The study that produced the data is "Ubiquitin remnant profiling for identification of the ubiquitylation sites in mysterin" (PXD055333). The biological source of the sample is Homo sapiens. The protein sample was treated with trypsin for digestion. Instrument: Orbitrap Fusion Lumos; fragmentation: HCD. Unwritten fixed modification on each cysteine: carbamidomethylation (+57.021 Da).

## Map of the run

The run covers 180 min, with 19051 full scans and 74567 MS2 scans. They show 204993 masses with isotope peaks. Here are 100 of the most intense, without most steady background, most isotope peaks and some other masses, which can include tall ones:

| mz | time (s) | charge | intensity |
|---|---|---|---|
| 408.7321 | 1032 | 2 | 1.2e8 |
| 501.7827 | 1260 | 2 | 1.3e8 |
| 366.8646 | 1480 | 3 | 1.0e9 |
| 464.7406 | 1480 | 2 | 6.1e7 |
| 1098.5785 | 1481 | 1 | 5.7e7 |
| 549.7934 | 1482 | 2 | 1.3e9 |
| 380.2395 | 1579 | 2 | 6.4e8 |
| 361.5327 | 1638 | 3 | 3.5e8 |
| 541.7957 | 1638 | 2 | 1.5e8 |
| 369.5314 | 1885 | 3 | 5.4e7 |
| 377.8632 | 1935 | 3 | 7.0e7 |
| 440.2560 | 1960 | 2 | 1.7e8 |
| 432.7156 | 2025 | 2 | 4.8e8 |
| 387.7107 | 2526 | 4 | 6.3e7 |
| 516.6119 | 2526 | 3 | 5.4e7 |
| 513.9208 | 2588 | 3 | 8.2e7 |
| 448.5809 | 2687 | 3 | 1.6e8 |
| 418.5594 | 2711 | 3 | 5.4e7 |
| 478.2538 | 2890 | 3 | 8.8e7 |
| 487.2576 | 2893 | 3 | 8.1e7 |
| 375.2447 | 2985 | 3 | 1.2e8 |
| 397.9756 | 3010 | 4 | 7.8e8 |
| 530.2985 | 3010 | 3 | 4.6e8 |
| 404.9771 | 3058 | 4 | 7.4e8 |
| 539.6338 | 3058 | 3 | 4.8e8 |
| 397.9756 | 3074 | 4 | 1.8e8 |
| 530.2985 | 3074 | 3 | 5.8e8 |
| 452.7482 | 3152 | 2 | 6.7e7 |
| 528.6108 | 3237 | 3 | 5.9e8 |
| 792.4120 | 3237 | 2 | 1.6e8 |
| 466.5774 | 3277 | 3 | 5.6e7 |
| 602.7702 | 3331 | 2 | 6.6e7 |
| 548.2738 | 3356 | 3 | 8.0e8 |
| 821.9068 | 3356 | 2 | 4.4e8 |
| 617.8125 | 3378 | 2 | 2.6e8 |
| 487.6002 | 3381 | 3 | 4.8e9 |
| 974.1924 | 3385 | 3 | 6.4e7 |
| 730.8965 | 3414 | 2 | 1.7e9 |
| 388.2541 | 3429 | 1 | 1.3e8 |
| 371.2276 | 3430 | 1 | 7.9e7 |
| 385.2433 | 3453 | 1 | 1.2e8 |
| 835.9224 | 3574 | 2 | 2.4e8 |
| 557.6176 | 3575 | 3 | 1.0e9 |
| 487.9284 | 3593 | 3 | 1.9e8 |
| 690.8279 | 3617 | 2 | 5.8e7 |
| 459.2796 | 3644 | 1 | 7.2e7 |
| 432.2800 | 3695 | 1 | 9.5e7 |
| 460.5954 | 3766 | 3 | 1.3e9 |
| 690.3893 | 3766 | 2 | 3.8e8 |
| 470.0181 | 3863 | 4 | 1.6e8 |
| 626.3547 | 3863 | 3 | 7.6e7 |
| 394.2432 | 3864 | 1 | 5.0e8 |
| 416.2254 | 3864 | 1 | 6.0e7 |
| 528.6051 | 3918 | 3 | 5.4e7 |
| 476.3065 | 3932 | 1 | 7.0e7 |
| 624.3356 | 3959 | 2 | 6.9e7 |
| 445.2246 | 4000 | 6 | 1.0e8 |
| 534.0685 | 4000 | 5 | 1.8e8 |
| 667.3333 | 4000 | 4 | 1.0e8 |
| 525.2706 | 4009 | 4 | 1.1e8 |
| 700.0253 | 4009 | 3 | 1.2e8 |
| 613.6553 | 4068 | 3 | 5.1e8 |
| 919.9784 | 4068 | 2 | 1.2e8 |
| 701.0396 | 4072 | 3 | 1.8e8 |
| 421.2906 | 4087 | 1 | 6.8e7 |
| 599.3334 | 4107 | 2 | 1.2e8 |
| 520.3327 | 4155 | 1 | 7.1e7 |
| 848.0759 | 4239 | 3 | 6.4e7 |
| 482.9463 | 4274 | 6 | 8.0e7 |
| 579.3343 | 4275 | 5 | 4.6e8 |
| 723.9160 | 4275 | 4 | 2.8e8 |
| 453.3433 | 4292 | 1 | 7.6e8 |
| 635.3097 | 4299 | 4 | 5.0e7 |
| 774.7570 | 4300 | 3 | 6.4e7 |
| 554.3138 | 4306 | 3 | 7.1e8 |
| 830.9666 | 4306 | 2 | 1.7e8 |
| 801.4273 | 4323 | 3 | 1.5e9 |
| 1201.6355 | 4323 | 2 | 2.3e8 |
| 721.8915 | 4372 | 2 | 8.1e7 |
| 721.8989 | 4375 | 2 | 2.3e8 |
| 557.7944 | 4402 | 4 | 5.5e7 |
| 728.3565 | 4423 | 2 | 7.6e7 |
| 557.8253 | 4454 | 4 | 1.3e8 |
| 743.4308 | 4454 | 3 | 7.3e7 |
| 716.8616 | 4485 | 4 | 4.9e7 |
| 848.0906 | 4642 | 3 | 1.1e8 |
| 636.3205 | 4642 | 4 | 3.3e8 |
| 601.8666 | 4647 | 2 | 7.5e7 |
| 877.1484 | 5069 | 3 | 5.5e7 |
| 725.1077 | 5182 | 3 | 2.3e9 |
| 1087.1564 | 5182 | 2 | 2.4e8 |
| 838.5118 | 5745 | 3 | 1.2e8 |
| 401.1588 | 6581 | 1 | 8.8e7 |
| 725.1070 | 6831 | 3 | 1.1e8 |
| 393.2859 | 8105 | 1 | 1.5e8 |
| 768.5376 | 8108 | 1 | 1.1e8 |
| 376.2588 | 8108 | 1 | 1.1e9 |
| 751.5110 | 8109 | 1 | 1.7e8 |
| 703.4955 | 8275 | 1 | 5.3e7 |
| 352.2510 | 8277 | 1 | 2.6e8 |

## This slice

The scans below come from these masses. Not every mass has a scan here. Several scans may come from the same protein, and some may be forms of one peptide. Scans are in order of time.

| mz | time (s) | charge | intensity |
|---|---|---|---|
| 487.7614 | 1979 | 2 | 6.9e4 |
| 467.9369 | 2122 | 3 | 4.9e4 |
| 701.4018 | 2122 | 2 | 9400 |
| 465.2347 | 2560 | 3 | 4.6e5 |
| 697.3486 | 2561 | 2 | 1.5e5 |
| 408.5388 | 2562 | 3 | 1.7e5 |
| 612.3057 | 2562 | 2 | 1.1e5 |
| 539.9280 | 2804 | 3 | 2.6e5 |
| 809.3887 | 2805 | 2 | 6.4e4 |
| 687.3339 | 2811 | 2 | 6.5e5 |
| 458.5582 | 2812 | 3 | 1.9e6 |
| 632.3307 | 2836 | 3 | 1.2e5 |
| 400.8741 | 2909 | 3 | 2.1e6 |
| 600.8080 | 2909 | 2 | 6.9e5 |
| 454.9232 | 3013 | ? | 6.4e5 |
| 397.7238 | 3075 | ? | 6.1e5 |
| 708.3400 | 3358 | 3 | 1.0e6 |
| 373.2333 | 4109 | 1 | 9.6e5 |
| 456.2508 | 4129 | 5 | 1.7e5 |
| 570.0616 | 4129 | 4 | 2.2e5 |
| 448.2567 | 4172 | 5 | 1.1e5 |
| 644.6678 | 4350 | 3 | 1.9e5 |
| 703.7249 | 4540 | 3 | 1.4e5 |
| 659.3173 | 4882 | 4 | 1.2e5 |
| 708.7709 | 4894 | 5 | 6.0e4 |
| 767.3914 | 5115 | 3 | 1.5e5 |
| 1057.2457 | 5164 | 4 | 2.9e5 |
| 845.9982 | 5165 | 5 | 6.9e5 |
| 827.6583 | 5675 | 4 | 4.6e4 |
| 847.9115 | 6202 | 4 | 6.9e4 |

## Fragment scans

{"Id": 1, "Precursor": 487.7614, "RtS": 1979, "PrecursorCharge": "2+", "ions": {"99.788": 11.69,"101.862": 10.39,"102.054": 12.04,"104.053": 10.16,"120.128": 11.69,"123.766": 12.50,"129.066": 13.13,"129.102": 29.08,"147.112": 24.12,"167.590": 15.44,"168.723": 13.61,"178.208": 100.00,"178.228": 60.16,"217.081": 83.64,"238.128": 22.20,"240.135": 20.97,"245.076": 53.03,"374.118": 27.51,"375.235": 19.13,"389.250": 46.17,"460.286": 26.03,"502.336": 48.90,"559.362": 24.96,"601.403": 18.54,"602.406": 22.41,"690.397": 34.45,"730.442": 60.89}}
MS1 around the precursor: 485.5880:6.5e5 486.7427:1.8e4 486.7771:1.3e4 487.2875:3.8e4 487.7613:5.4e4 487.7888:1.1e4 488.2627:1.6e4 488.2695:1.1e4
Candidates, best first:
- DEEVLK[GG]K	99%
Labelled peaks: 147.11 (y_1); 389.25 (y_2); 502.34 (y_3); 601.40 (y_4); 730.44 (y_5); 245.08 (b_2); 374.12 (b_3); 129.10 (y_1-H2O); 217.08 (a_2); 102.05 (immonium E)

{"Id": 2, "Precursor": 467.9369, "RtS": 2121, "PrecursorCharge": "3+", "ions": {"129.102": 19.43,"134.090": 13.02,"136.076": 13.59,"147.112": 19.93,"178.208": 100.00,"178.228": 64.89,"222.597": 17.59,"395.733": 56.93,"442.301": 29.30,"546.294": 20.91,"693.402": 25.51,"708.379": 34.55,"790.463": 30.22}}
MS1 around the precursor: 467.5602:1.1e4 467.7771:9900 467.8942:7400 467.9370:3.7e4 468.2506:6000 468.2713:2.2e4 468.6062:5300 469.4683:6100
Candidates, best first:
- GAVK[GG]AAPGGHPVVK	90%
Labelled peaks: 147.11 (y_1); 442.30 (y_4); 693.40 (y_7); 395.73 (y_8^2); 129.10 (y_1-H2O)

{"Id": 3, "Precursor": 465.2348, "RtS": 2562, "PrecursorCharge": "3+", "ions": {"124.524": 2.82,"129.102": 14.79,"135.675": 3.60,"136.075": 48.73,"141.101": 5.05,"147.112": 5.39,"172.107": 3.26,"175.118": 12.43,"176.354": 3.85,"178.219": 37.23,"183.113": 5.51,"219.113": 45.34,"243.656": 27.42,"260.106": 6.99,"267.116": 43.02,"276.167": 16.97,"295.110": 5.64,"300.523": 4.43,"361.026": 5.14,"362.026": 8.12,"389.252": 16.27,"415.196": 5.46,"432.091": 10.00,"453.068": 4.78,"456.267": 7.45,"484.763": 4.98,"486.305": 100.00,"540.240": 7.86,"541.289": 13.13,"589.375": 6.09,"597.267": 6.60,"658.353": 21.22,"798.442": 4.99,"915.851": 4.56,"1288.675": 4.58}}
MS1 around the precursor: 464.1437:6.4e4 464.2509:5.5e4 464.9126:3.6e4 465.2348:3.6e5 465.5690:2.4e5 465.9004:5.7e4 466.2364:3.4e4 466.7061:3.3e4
Candidates, best first:
- YMQAK[GG]GDPITR	99%
Labelled peaks: 175.12 (y_1); 276.17 (y_2); 389.25 (y_3); 486.31 (y_4); 243.66 (y_4^2); 658.35 (y_6); 295.11 (b_2); 541.29 (y_9-H2O^2); 267.12 (a_2); 260.11 (int. MQ); 415.20 (int. K[GG]GD); 136.08 (immonium Y)

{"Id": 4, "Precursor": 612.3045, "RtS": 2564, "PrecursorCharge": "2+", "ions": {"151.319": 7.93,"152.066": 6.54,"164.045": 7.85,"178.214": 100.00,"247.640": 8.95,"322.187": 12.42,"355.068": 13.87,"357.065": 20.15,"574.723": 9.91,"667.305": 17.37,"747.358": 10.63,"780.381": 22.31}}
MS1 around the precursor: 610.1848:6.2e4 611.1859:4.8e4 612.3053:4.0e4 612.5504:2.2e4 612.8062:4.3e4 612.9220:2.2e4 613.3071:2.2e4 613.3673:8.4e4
Candidates, best first:
- NSK[GG]ITEDFR	90%
Labelled peaks: 322.19 (y_2); 667.31 (y_5); 780.38 (y_6)

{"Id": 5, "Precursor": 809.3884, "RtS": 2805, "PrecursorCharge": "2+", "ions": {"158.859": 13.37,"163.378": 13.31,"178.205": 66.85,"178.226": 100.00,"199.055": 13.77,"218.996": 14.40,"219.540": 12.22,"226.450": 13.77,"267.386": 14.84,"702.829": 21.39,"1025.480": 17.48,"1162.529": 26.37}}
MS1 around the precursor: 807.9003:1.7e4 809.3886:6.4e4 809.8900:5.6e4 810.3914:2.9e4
Candidates, best first:
- NVK[GG]HFVLDECDK	90%
Labelled peaks: 1025.48 (y_8); 1162.53 (y_9); 702.83 (y_10^2)

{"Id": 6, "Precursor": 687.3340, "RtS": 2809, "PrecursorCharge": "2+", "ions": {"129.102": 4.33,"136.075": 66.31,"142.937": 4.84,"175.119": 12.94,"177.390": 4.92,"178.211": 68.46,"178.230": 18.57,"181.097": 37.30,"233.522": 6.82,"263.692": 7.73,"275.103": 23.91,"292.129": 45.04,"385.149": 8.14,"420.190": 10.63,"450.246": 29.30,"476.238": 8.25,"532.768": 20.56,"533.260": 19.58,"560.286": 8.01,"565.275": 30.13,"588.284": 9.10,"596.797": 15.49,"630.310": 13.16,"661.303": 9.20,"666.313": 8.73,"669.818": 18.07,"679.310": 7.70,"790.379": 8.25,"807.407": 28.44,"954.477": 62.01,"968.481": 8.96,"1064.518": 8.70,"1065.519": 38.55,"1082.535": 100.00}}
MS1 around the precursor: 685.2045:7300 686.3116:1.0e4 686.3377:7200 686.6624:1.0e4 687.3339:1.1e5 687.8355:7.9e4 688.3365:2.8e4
Candidates, best first:
- YQQFK[GG]DFQR	99%
Labelled peaks: 175.12 (y_1); 450.25 (y_3); 565.28 (y_4); 807.41 (y_5); 954.48 (y_6); 1082.54 (y_7); 292.13 (b_2); 420.19 (b_3); 790.38 (y_5-NH3); 1064.52 (y_7-H2O); 1065.52 (y_7-NH3); 532.77 (y_7-H2O^2); 533.26 (y_7-NH3^2); 596.80 (y_8-H2O^2); 275.10 (b_2-NH3); 136.08 (immonium Y)

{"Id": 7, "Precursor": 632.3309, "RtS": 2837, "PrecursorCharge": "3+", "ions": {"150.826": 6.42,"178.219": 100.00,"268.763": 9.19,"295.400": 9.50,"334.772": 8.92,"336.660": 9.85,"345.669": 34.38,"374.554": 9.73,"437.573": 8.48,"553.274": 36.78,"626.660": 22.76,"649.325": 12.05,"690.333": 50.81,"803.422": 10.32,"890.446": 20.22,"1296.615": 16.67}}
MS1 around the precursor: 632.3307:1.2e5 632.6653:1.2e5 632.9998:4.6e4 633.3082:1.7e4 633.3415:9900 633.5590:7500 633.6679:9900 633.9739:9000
Candidates, best first:
- K[GG]DIKGSYVSIHSSGFR	60%
- KDIK[GG]GSYVSIHSSGFR	25%
Labelled peaks (first sequence): 553.27 (y_5); 690.33 (y_6); 345.67 (y_6^2); 803.42 (y_7); 890.45 (y_8); 336.66 (y_6-H2O^2); 626.66 (p-NH3^3)

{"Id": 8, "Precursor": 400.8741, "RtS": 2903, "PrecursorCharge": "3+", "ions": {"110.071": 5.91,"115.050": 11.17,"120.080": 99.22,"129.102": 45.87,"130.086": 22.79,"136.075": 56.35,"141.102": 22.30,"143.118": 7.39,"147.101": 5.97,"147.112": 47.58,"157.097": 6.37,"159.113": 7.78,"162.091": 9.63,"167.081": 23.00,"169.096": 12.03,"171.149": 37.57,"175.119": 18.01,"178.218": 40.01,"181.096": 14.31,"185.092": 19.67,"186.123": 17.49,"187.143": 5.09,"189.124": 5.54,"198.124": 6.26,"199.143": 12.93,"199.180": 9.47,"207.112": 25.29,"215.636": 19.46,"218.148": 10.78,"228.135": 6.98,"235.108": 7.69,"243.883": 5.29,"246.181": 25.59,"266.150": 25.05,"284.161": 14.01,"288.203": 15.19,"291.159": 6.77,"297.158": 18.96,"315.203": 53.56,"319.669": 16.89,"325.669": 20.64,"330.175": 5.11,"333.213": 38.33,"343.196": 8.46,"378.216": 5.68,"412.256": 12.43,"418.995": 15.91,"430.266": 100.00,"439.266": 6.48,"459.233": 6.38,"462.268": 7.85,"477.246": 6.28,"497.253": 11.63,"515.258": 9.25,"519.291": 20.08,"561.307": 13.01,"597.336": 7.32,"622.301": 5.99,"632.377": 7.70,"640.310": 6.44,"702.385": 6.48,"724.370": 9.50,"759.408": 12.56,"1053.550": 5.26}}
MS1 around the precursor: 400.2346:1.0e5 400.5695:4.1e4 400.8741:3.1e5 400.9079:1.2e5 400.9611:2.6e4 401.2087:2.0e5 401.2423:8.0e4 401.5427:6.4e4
Candidates, best first:
- FSK[GG]YMPSVK	99%
Labelled peaks: 147.11 (y_1); 246.18 (y_2); 333.21 (y_3); 430.27 (y_4); 215.64 (y_4^2); 561.31 (y_5); 724.37 (y_6); 235.11 (b_2); 477.25 (b_3); 640.31 (b_4); 129.10 (y_1-H2O); 130.09 (y_1-NH3); 315.20 (y_3-H2O); 412.26 (y_4-H2O); 459.23 (b_3-H2O); 622.30 (b_4-H2O); 207.11 (a_2); 157.10 (int. PS-CO); 167.08 (int. PS-H2O); 185.09 (int. PS); 266.15 (int. PSV-H2O); 284.16 (int. PSV); 330.18 (int. SK[GG]); 120.08 (immonium F); 136.08 (immonium Y)

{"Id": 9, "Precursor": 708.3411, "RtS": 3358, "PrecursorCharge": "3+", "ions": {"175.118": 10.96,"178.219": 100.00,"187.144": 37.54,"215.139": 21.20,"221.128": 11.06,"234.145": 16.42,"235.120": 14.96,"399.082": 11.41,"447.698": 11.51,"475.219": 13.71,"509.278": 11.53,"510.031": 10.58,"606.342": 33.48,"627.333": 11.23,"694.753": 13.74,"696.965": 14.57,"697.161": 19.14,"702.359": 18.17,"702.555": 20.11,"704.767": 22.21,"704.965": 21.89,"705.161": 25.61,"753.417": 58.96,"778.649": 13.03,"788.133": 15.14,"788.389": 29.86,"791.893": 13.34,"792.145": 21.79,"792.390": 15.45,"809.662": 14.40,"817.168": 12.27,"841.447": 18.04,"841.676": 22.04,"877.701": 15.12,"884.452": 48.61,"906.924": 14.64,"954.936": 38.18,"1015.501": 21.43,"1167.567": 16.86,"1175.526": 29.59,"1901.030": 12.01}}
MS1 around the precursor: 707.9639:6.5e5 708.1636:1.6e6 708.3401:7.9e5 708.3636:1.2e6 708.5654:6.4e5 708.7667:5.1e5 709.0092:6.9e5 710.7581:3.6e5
Candidates, best first:
- LTPHEK[GG]QCMMFSATLSK	90%
Labelled peaks: 234.15 (y_2); 606.34 (y_6); 753.42 (y_7); 884.45 (y_8); 1015.50 (y_9); 1175.53 (y_10); 954.94 (y_15^2); 215.14 (b_2); 187.14 (a_2)

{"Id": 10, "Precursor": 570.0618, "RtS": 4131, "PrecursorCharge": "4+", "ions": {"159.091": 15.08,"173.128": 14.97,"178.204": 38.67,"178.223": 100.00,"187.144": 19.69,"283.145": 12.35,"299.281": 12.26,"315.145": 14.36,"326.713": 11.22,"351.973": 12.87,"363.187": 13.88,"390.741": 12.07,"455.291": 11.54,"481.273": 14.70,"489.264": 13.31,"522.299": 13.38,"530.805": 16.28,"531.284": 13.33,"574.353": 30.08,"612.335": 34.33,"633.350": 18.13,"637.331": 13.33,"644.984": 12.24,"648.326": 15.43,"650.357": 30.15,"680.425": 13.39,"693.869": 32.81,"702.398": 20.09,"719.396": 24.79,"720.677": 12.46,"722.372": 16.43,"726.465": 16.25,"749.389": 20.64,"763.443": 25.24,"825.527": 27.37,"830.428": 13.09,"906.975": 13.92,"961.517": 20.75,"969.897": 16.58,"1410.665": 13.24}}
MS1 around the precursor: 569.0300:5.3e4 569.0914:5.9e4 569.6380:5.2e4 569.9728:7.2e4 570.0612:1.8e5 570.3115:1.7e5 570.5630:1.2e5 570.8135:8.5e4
Candidates, best first:
- LTLHGLQQYYVK[GG]LKDSEK	95%
Labelled peaks: 363.19 (y_3); 719.40 (y_6); 961.52 (y_7); 481.27 (y_7^2); 530.81 (y_8^2); 612.34 (y_9^2); 693.87 (y_10^2); 906.98 (y_14^2); 522.30 (b_5); 763.44 (b_7); 749.39 (y_11-NH3^2); 187.14 (a_2)

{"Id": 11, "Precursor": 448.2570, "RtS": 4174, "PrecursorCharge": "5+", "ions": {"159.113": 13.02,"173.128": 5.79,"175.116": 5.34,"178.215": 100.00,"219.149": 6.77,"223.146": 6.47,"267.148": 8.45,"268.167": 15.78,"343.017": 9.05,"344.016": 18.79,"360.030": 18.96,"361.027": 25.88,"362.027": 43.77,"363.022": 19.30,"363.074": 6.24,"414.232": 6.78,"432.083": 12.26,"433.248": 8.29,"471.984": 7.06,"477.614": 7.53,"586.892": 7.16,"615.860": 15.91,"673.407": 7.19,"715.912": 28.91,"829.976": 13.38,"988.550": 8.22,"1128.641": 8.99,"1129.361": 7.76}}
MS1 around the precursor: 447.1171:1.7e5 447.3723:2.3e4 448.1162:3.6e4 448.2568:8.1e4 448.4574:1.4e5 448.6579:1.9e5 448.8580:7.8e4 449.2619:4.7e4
Candidates, best first:
- VSVFFGGLSIKK[GG]DEEVLKK	25%
- VSVFFGGLSIK[GG]KDEEVLKK	25%
- VSVFFGGLSIKKDEEVLK[GG]K	10%
- something else	40%
Labelled peaks (first sequence): 615.86 (y_9^2); 715.91 (y_11^2); 477.61 (y_11^3); 433.25 (b_4); 268.17 (b_3-H2O); 159.11 (a_2)

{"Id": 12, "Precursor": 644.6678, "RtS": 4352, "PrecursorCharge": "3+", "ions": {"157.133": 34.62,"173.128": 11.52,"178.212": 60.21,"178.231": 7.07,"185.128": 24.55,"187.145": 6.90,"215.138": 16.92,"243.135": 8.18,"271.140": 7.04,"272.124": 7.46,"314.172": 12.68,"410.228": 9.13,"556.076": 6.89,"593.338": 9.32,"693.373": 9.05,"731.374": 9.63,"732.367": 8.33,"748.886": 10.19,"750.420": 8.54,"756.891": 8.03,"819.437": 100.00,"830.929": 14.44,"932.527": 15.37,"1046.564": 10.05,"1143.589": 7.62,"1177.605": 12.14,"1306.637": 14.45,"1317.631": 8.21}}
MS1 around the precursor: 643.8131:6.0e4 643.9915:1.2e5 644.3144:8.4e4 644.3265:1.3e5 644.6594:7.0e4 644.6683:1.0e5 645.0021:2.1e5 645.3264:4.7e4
Candidates, best first:
- ALEIAQEMNIPEK[GG]GFK	95%
Labelled peaks: 593.34 (y_4); 819.44 (y_6); 410.23 (y_6^2); 932.53 (y_7); 1046.56 (y_8); 1177.61 (y_9); 1306.64 (y_10); 185.13 (b_2); 314.17 (b_3); 157.13 (a_2); 215.14 (int. LE-CO); 243.14 (int. LE)

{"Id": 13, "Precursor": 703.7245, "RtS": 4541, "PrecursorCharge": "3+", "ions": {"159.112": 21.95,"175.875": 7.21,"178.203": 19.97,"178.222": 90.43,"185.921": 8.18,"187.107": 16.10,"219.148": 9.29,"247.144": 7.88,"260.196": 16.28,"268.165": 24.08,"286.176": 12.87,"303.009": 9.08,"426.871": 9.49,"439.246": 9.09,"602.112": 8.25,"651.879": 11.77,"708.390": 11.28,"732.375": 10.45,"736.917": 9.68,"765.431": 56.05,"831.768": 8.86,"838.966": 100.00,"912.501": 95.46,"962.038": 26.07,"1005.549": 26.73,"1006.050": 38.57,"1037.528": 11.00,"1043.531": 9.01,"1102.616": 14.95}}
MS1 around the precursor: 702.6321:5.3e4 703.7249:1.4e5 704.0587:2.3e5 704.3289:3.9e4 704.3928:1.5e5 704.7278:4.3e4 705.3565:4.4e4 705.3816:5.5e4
Candidates, best first:
- VSVFFGGLSIKK[GG]DEEVLK	50%
- VSVFFGGLSIK[GG]KDEEVLK	45%
Labelled peaks (first sequence): 260.20 (y_2); 732.38 (y_6); 1102.62 (y_8); 651.88 (y_10^2); 736.92 (y_12^2); 765.43 (y_13^2); 838.97 (y_14^2); 912.50 (y_15^2); 962.04 (y_16^2); 1005.55 (y_17^2); 187.11 (b_2); 286.18 (b_3); 268.17 (b_3-H2O); 159.11 (a_2); 219.15 (int. VF-CO); 247.14 (int. VF); 1006.05 (y_17^2 M+1)

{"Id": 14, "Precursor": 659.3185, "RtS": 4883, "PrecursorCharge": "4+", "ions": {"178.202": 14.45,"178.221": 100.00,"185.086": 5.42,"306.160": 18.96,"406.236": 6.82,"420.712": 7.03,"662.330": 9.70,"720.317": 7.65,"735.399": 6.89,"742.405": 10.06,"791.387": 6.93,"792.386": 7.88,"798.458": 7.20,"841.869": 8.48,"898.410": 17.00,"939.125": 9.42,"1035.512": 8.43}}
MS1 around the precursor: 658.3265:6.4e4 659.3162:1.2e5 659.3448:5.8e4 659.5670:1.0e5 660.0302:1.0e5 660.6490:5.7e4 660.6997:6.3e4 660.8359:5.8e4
Candidates, best first:
- NVK[GG]HFVLDECDKMLEQLDMR	90%
Labelled peaks: 306.16 (y_2); 662.33 (y_5); 791.39 (y_6); 1035.51 (y_8); 841.87 (y_13^2); 898.41 (y_14^2)

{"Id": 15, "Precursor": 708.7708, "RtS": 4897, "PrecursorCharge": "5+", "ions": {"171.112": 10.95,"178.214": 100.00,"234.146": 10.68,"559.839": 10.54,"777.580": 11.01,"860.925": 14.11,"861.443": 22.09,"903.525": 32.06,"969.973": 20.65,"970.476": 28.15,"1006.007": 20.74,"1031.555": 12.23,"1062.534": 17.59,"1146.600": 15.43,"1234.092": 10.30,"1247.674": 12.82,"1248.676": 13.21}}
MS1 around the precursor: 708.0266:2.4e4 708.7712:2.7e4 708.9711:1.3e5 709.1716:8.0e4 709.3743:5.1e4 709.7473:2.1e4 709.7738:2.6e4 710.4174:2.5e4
Candidates, best first:
- VANDNAPEHALRPGFLSTFALATDQGSK[GG]LGLSK	60%
- something else	40%
Labelled peaks: 234.15 (y_2); 903.53 (y_8); 1146.60 (y_10); 1247.67 (y_11); 171.11 (b_2); 1248.68 (y_11 M+1)

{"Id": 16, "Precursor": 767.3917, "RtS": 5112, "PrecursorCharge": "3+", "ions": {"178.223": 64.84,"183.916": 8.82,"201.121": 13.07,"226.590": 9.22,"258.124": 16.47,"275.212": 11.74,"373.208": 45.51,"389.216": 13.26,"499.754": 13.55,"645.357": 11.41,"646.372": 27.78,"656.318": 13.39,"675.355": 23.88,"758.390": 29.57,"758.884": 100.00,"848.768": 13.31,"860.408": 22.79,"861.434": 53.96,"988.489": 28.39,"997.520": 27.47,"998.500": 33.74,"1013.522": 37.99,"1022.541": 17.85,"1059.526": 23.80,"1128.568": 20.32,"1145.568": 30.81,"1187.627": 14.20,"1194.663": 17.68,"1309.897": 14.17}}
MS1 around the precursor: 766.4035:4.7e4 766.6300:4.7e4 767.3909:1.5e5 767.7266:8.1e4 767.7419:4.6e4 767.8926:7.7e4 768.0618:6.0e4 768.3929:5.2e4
Candidates, best first:
- EAMQLK[GG]ALEIAQEMNIPEK	90%
Labelled peaks: 373.21 (y_3); 860.41 (y_7); 988.49 (y_8); 1059.53 (y_9); 1128.57 (b_9)

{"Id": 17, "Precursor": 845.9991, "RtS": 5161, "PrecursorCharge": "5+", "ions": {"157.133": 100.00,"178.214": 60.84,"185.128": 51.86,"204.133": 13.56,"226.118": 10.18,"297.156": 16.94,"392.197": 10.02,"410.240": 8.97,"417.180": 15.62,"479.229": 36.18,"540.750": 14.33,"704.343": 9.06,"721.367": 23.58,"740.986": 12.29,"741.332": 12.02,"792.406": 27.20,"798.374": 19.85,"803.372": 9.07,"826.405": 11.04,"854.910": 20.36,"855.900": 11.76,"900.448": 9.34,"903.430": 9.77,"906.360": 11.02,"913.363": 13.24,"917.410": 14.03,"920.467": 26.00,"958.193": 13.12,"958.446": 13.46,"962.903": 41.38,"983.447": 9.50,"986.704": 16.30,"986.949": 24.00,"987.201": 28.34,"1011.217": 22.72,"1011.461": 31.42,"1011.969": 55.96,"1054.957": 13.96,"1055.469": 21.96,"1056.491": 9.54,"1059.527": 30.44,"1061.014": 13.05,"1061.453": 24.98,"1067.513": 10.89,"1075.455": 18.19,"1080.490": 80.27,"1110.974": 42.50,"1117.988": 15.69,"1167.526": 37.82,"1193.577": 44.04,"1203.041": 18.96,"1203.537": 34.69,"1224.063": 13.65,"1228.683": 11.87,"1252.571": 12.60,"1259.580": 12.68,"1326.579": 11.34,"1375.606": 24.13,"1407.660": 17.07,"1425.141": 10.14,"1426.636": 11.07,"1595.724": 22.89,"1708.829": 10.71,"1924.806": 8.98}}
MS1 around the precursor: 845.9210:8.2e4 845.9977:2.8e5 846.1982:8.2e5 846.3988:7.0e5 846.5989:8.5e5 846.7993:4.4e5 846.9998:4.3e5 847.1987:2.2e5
Candidates, best first:
- AIVDCGFEHPSEVQHECIPQAILGMDVLCQAK[GG]SGMGK	90%
Labelled peaks: 204.13 (y_2); 392.20 (y_4); 479.23 (y_5); 721.37 (y_6); 792.41 (y_7); 920.47 (y_8); 1080.49 (y_9); 540.75 (y_9^2); 1193.58 (y_10); 1407.66 (y_12); 704.34 (y_12^2); 1595.72 (y_14); 798.37 (y_14^2); 1708.83 (y_15); 854.91 (y_15^2); 1059.53 (y_19^2); 185.13 (b_2); 1054.96 (b_18^2); 1167.53 (b_20^2); 1203.04 (b_21^2); 1259.58 (b_22^2); 903.43 (y_8-NH3); 157.13 (a_2); 226.12 (int. PQ); 297.16 (int. PQA); 410.24 (int. IPQA); 417.18 (int. LGMD); 1203.54 (b_21^2 M+1)

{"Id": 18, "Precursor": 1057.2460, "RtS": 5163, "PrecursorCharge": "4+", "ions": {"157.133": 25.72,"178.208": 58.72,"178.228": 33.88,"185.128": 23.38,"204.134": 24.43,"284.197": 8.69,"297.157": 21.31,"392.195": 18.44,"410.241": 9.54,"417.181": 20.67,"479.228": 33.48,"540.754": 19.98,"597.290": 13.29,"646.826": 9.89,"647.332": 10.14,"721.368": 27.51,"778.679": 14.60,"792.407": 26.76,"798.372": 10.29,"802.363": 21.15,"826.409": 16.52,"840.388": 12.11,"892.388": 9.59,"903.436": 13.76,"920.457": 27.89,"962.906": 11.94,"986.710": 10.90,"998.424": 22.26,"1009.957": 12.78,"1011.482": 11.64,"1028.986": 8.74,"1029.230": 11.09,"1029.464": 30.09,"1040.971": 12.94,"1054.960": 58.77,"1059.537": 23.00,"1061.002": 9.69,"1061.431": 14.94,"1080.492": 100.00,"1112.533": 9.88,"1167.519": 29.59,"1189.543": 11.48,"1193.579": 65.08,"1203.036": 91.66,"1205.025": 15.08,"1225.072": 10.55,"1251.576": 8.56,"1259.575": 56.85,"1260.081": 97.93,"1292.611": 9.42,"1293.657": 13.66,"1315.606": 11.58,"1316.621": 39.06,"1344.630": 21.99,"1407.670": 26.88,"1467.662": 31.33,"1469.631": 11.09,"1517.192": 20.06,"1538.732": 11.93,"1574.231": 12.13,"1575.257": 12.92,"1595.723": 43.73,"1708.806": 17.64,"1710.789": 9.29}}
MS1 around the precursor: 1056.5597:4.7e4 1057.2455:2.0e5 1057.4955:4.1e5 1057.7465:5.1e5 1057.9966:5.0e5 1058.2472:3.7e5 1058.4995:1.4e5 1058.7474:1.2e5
Same neutral mass as scan 17, at another charge and at about the same time. The peaks in common include that scan's y_9, y_9^2, y_10, y_12, y_14, y_14^2, y_15 and y_19^2.
Candidates, best first:
- AIVDCGFEHPSEVQHECIPQAILGMDVLCQAK[GG]SGMGK	99%
Labelled peaks: 204.13 (y_2); 392.20 (y_4); 479.23 (y_5); 721.37 (y_6); 792.41 (y_7); 920.46 (y_8); 1080.49 (y_9); 540.75 (y_9^2); 1193.58 (y_10); 597.29 (y_10^2); 646.83 (y_11^2); 1407.67 (y_12); 1538.73 (y_13); 1595.72 (y_14); 798.37 (y_14^2); 1708.81 (y_15); 1059.54 (y_19^2); 185.13 (b_2); 284.20 (b_3); 892.39 (b_8); 998.42 (b_17^2); 1054.96 (b_18^2); 1167.52 (b_20^2); 778.68 (b_20^3); 1203.04 (b_21^2); 802.36 (b_21^3); 1259.58 (b_22^2); 1344.63 (b_24^2); 1467.66 (b_26^2); 1517.19 (b_27^2); 903.44 (y_8-NH3); 157.13 (a_2); 297.16 (int. PQA); 410.24 (int. IPQA); 417.18 (int. LGMD); 647.33 (y_11^2 M+1); 1260.08 (b_22^2 M+1)

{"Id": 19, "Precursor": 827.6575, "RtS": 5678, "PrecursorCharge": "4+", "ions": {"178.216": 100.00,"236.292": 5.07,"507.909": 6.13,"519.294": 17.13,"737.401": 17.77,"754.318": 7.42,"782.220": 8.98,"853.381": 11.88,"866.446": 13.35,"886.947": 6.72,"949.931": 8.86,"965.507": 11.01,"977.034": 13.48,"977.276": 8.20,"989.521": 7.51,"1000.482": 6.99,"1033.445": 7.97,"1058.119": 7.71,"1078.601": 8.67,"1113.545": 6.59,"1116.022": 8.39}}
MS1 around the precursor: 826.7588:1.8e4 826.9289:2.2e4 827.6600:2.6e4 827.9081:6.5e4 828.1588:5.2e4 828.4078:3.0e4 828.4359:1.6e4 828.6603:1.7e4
Candidates, best first:
- DRFDGYVFLDNK[GG]GQEYPAIVEFAPFQK	90%
Labelled peaks: 519.29 (y_4); 737.40 (y_6); 866.45 (y_7); 965.51 (y_8); 1078.60 (y_9); 754.32 (b_6); 853.38 (b_7); 1113.55 (b_9); 949.93 (b_15^2)

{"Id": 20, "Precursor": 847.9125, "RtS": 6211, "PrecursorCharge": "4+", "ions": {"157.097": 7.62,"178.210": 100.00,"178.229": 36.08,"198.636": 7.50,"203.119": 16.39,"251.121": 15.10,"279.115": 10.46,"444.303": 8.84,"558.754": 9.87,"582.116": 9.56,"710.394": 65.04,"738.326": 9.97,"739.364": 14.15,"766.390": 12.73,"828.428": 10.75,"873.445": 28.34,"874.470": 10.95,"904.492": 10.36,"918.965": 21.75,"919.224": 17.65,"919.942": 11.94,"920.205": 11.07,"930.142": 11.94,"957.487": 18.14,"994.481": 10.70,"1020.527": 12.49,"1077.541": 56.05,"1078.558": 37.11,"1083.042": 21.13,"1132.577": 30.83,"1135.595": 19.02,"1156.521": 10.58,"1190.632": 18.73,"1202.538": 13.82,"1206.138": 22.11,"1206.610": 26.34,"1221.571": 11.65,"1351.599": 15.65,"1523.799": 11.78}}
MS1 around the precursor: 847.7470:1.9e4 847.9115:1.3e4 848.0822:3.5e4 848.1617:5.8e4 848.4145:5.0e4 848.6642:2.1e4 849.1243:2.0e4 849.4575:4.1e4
Candidates, best first:
- FMQDPMEVFVDDETK[GG]LTLHGLQQYYVK	60%
- something else	40%
Labelled peaks: 828.43 (y_6); 1135.60 (y_9); 1083.04 (y_17^2); 1132.58 (y_18^2); 1206.14 (y_19^2); 279.12 (b_2); 251.12 (a_2)

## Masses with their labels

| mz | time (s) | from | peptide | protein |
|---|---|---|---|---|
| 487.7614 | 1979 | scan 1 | DEEVLK[GG]K | DDX39A (or a close relative) |
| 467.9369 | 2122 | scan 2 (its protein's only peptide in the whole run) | GAVK[GG]AAPGGHPVVK | NFATC4 (rests on one peptide) |
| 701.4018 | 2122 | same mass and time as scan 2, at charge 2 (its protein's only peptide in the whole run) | GAVK[GG]AAPGGHPVVK | NFATC4 (rests on one peptide) |
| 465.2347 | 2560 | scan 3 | YMQAK[GG]GDPITR | POGK |
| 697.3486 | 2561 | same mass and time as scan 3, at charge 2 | YMQAK[GG]GDPITR | POGK |
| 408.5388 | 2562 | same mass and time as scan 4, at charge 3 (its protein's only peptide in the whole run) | NSK[GG]ITEDFR | FADS2 (rests on one peptide) |
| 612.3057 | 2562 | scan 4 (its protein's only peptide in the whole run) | NSK[GG]ITEDFR | FADS2 (rests on one peptide) |
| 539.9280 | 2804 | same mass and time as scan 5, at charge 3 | NVK[GG]HFVLDECDK | DDX39A |
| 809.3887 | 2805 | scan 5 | NVK[GG]HFVLDECDK | DDX39A |
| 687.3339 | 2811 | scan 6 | YQQFK[GG]DFQR | DDX39A (or a close relative) |
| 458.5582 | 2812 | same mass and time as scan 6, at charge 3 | YQQFK[GG]DFQR | DDX39A (or a close relative) |
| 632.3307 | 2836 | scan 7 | K[GG]DIKGSYVSIHSSGFR (site uncertain) | DDX39A |
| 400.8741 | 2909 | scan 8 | FSK[GG]YMPSVK | DDX39A |
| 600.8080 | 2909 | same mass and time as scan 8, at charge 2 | FSK[GG]YMPSVK | DDX39A |
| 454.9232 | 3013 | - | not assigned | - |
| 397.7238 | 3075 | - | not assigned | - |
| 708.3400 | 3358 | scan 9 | LTPHEK[GG]QCMMFSATLSK | DDX39A |
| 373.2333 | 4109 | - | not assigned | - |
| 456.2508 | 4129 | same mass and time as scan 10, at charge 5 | LTLHGLQQYYVK[GG]LKDSEK | DDX39A |
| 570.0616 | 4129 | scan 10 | LTLHGLQQYYVK[GG]LKDSEK | DDX39A |
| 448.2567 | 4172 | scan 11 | VSVFFGGLSIKK[GG]DEEVLKK (only a guess) | DDX39A, if the peptide is right |
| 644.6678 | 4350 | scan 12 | ALEIAQEMNIPEK[GG]GFK | POGK |
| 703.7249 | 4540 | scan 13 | VSVFFGGLSIKK[GG]DEEVLK (site uncertain) | DDX39A |
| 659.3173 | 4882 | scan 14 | NVK[GG]HFVLDECDKMLEQLDMR | DDX39A |
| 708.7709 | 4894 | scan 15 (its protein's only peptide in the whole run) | VANDNAPEHALRPGFLSTFALATDQGSK[GG]LGLSK (uncertain) | LAMTOR3, if the peptide is right (rests on one peptide) |
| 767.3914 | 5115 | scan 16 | EAMQLK[GG]ALEIAQEMNIPEK | POGK |
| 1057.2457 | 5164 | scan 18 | AIVDCGFEHPSEVQHECIPQAILGMDVLCQAK[GG]SGMGK | DDX39A (or a close relative) |
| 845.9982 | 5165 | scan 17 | AIVDCGFEHPSEVQHECIPQAILGMDVLCQAK[GG]SGMGK | DDX39A (or a close relative) |
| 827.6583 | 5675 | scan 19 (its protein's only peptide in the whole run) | DRFDGYVFLDNK[GG]GQEYPAIVEFAPFQK | UPF3B (rests on one peptide) |
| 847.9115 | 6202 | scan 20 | FMQDPMEVFVDDETK[GG]LTLHGLQQYYVK (uncertain) | DDX39A, if the peptide is right |

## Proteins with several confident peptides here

- Scans 1, 5, 6, 7, 8, 9, 10, 13, 14, 17 and 18: 10 peptides of ATP-dependent RNA helicase DDX39A (DDX39A, O00148). These scans cover residues 32-47, 58-94, 135-162, 188-207, 216-232, 256-273 and 329-337 of its 427 residues. 3 of the peptides could also come from a close relative. Scans 11 and 20 may belong here too.
- Scans 3, 12 and 16: 3 peptides of Pogo transposable element with KRAB domain (POGK, Q9P215). These scans cover residues 272-304 of its 609 residues.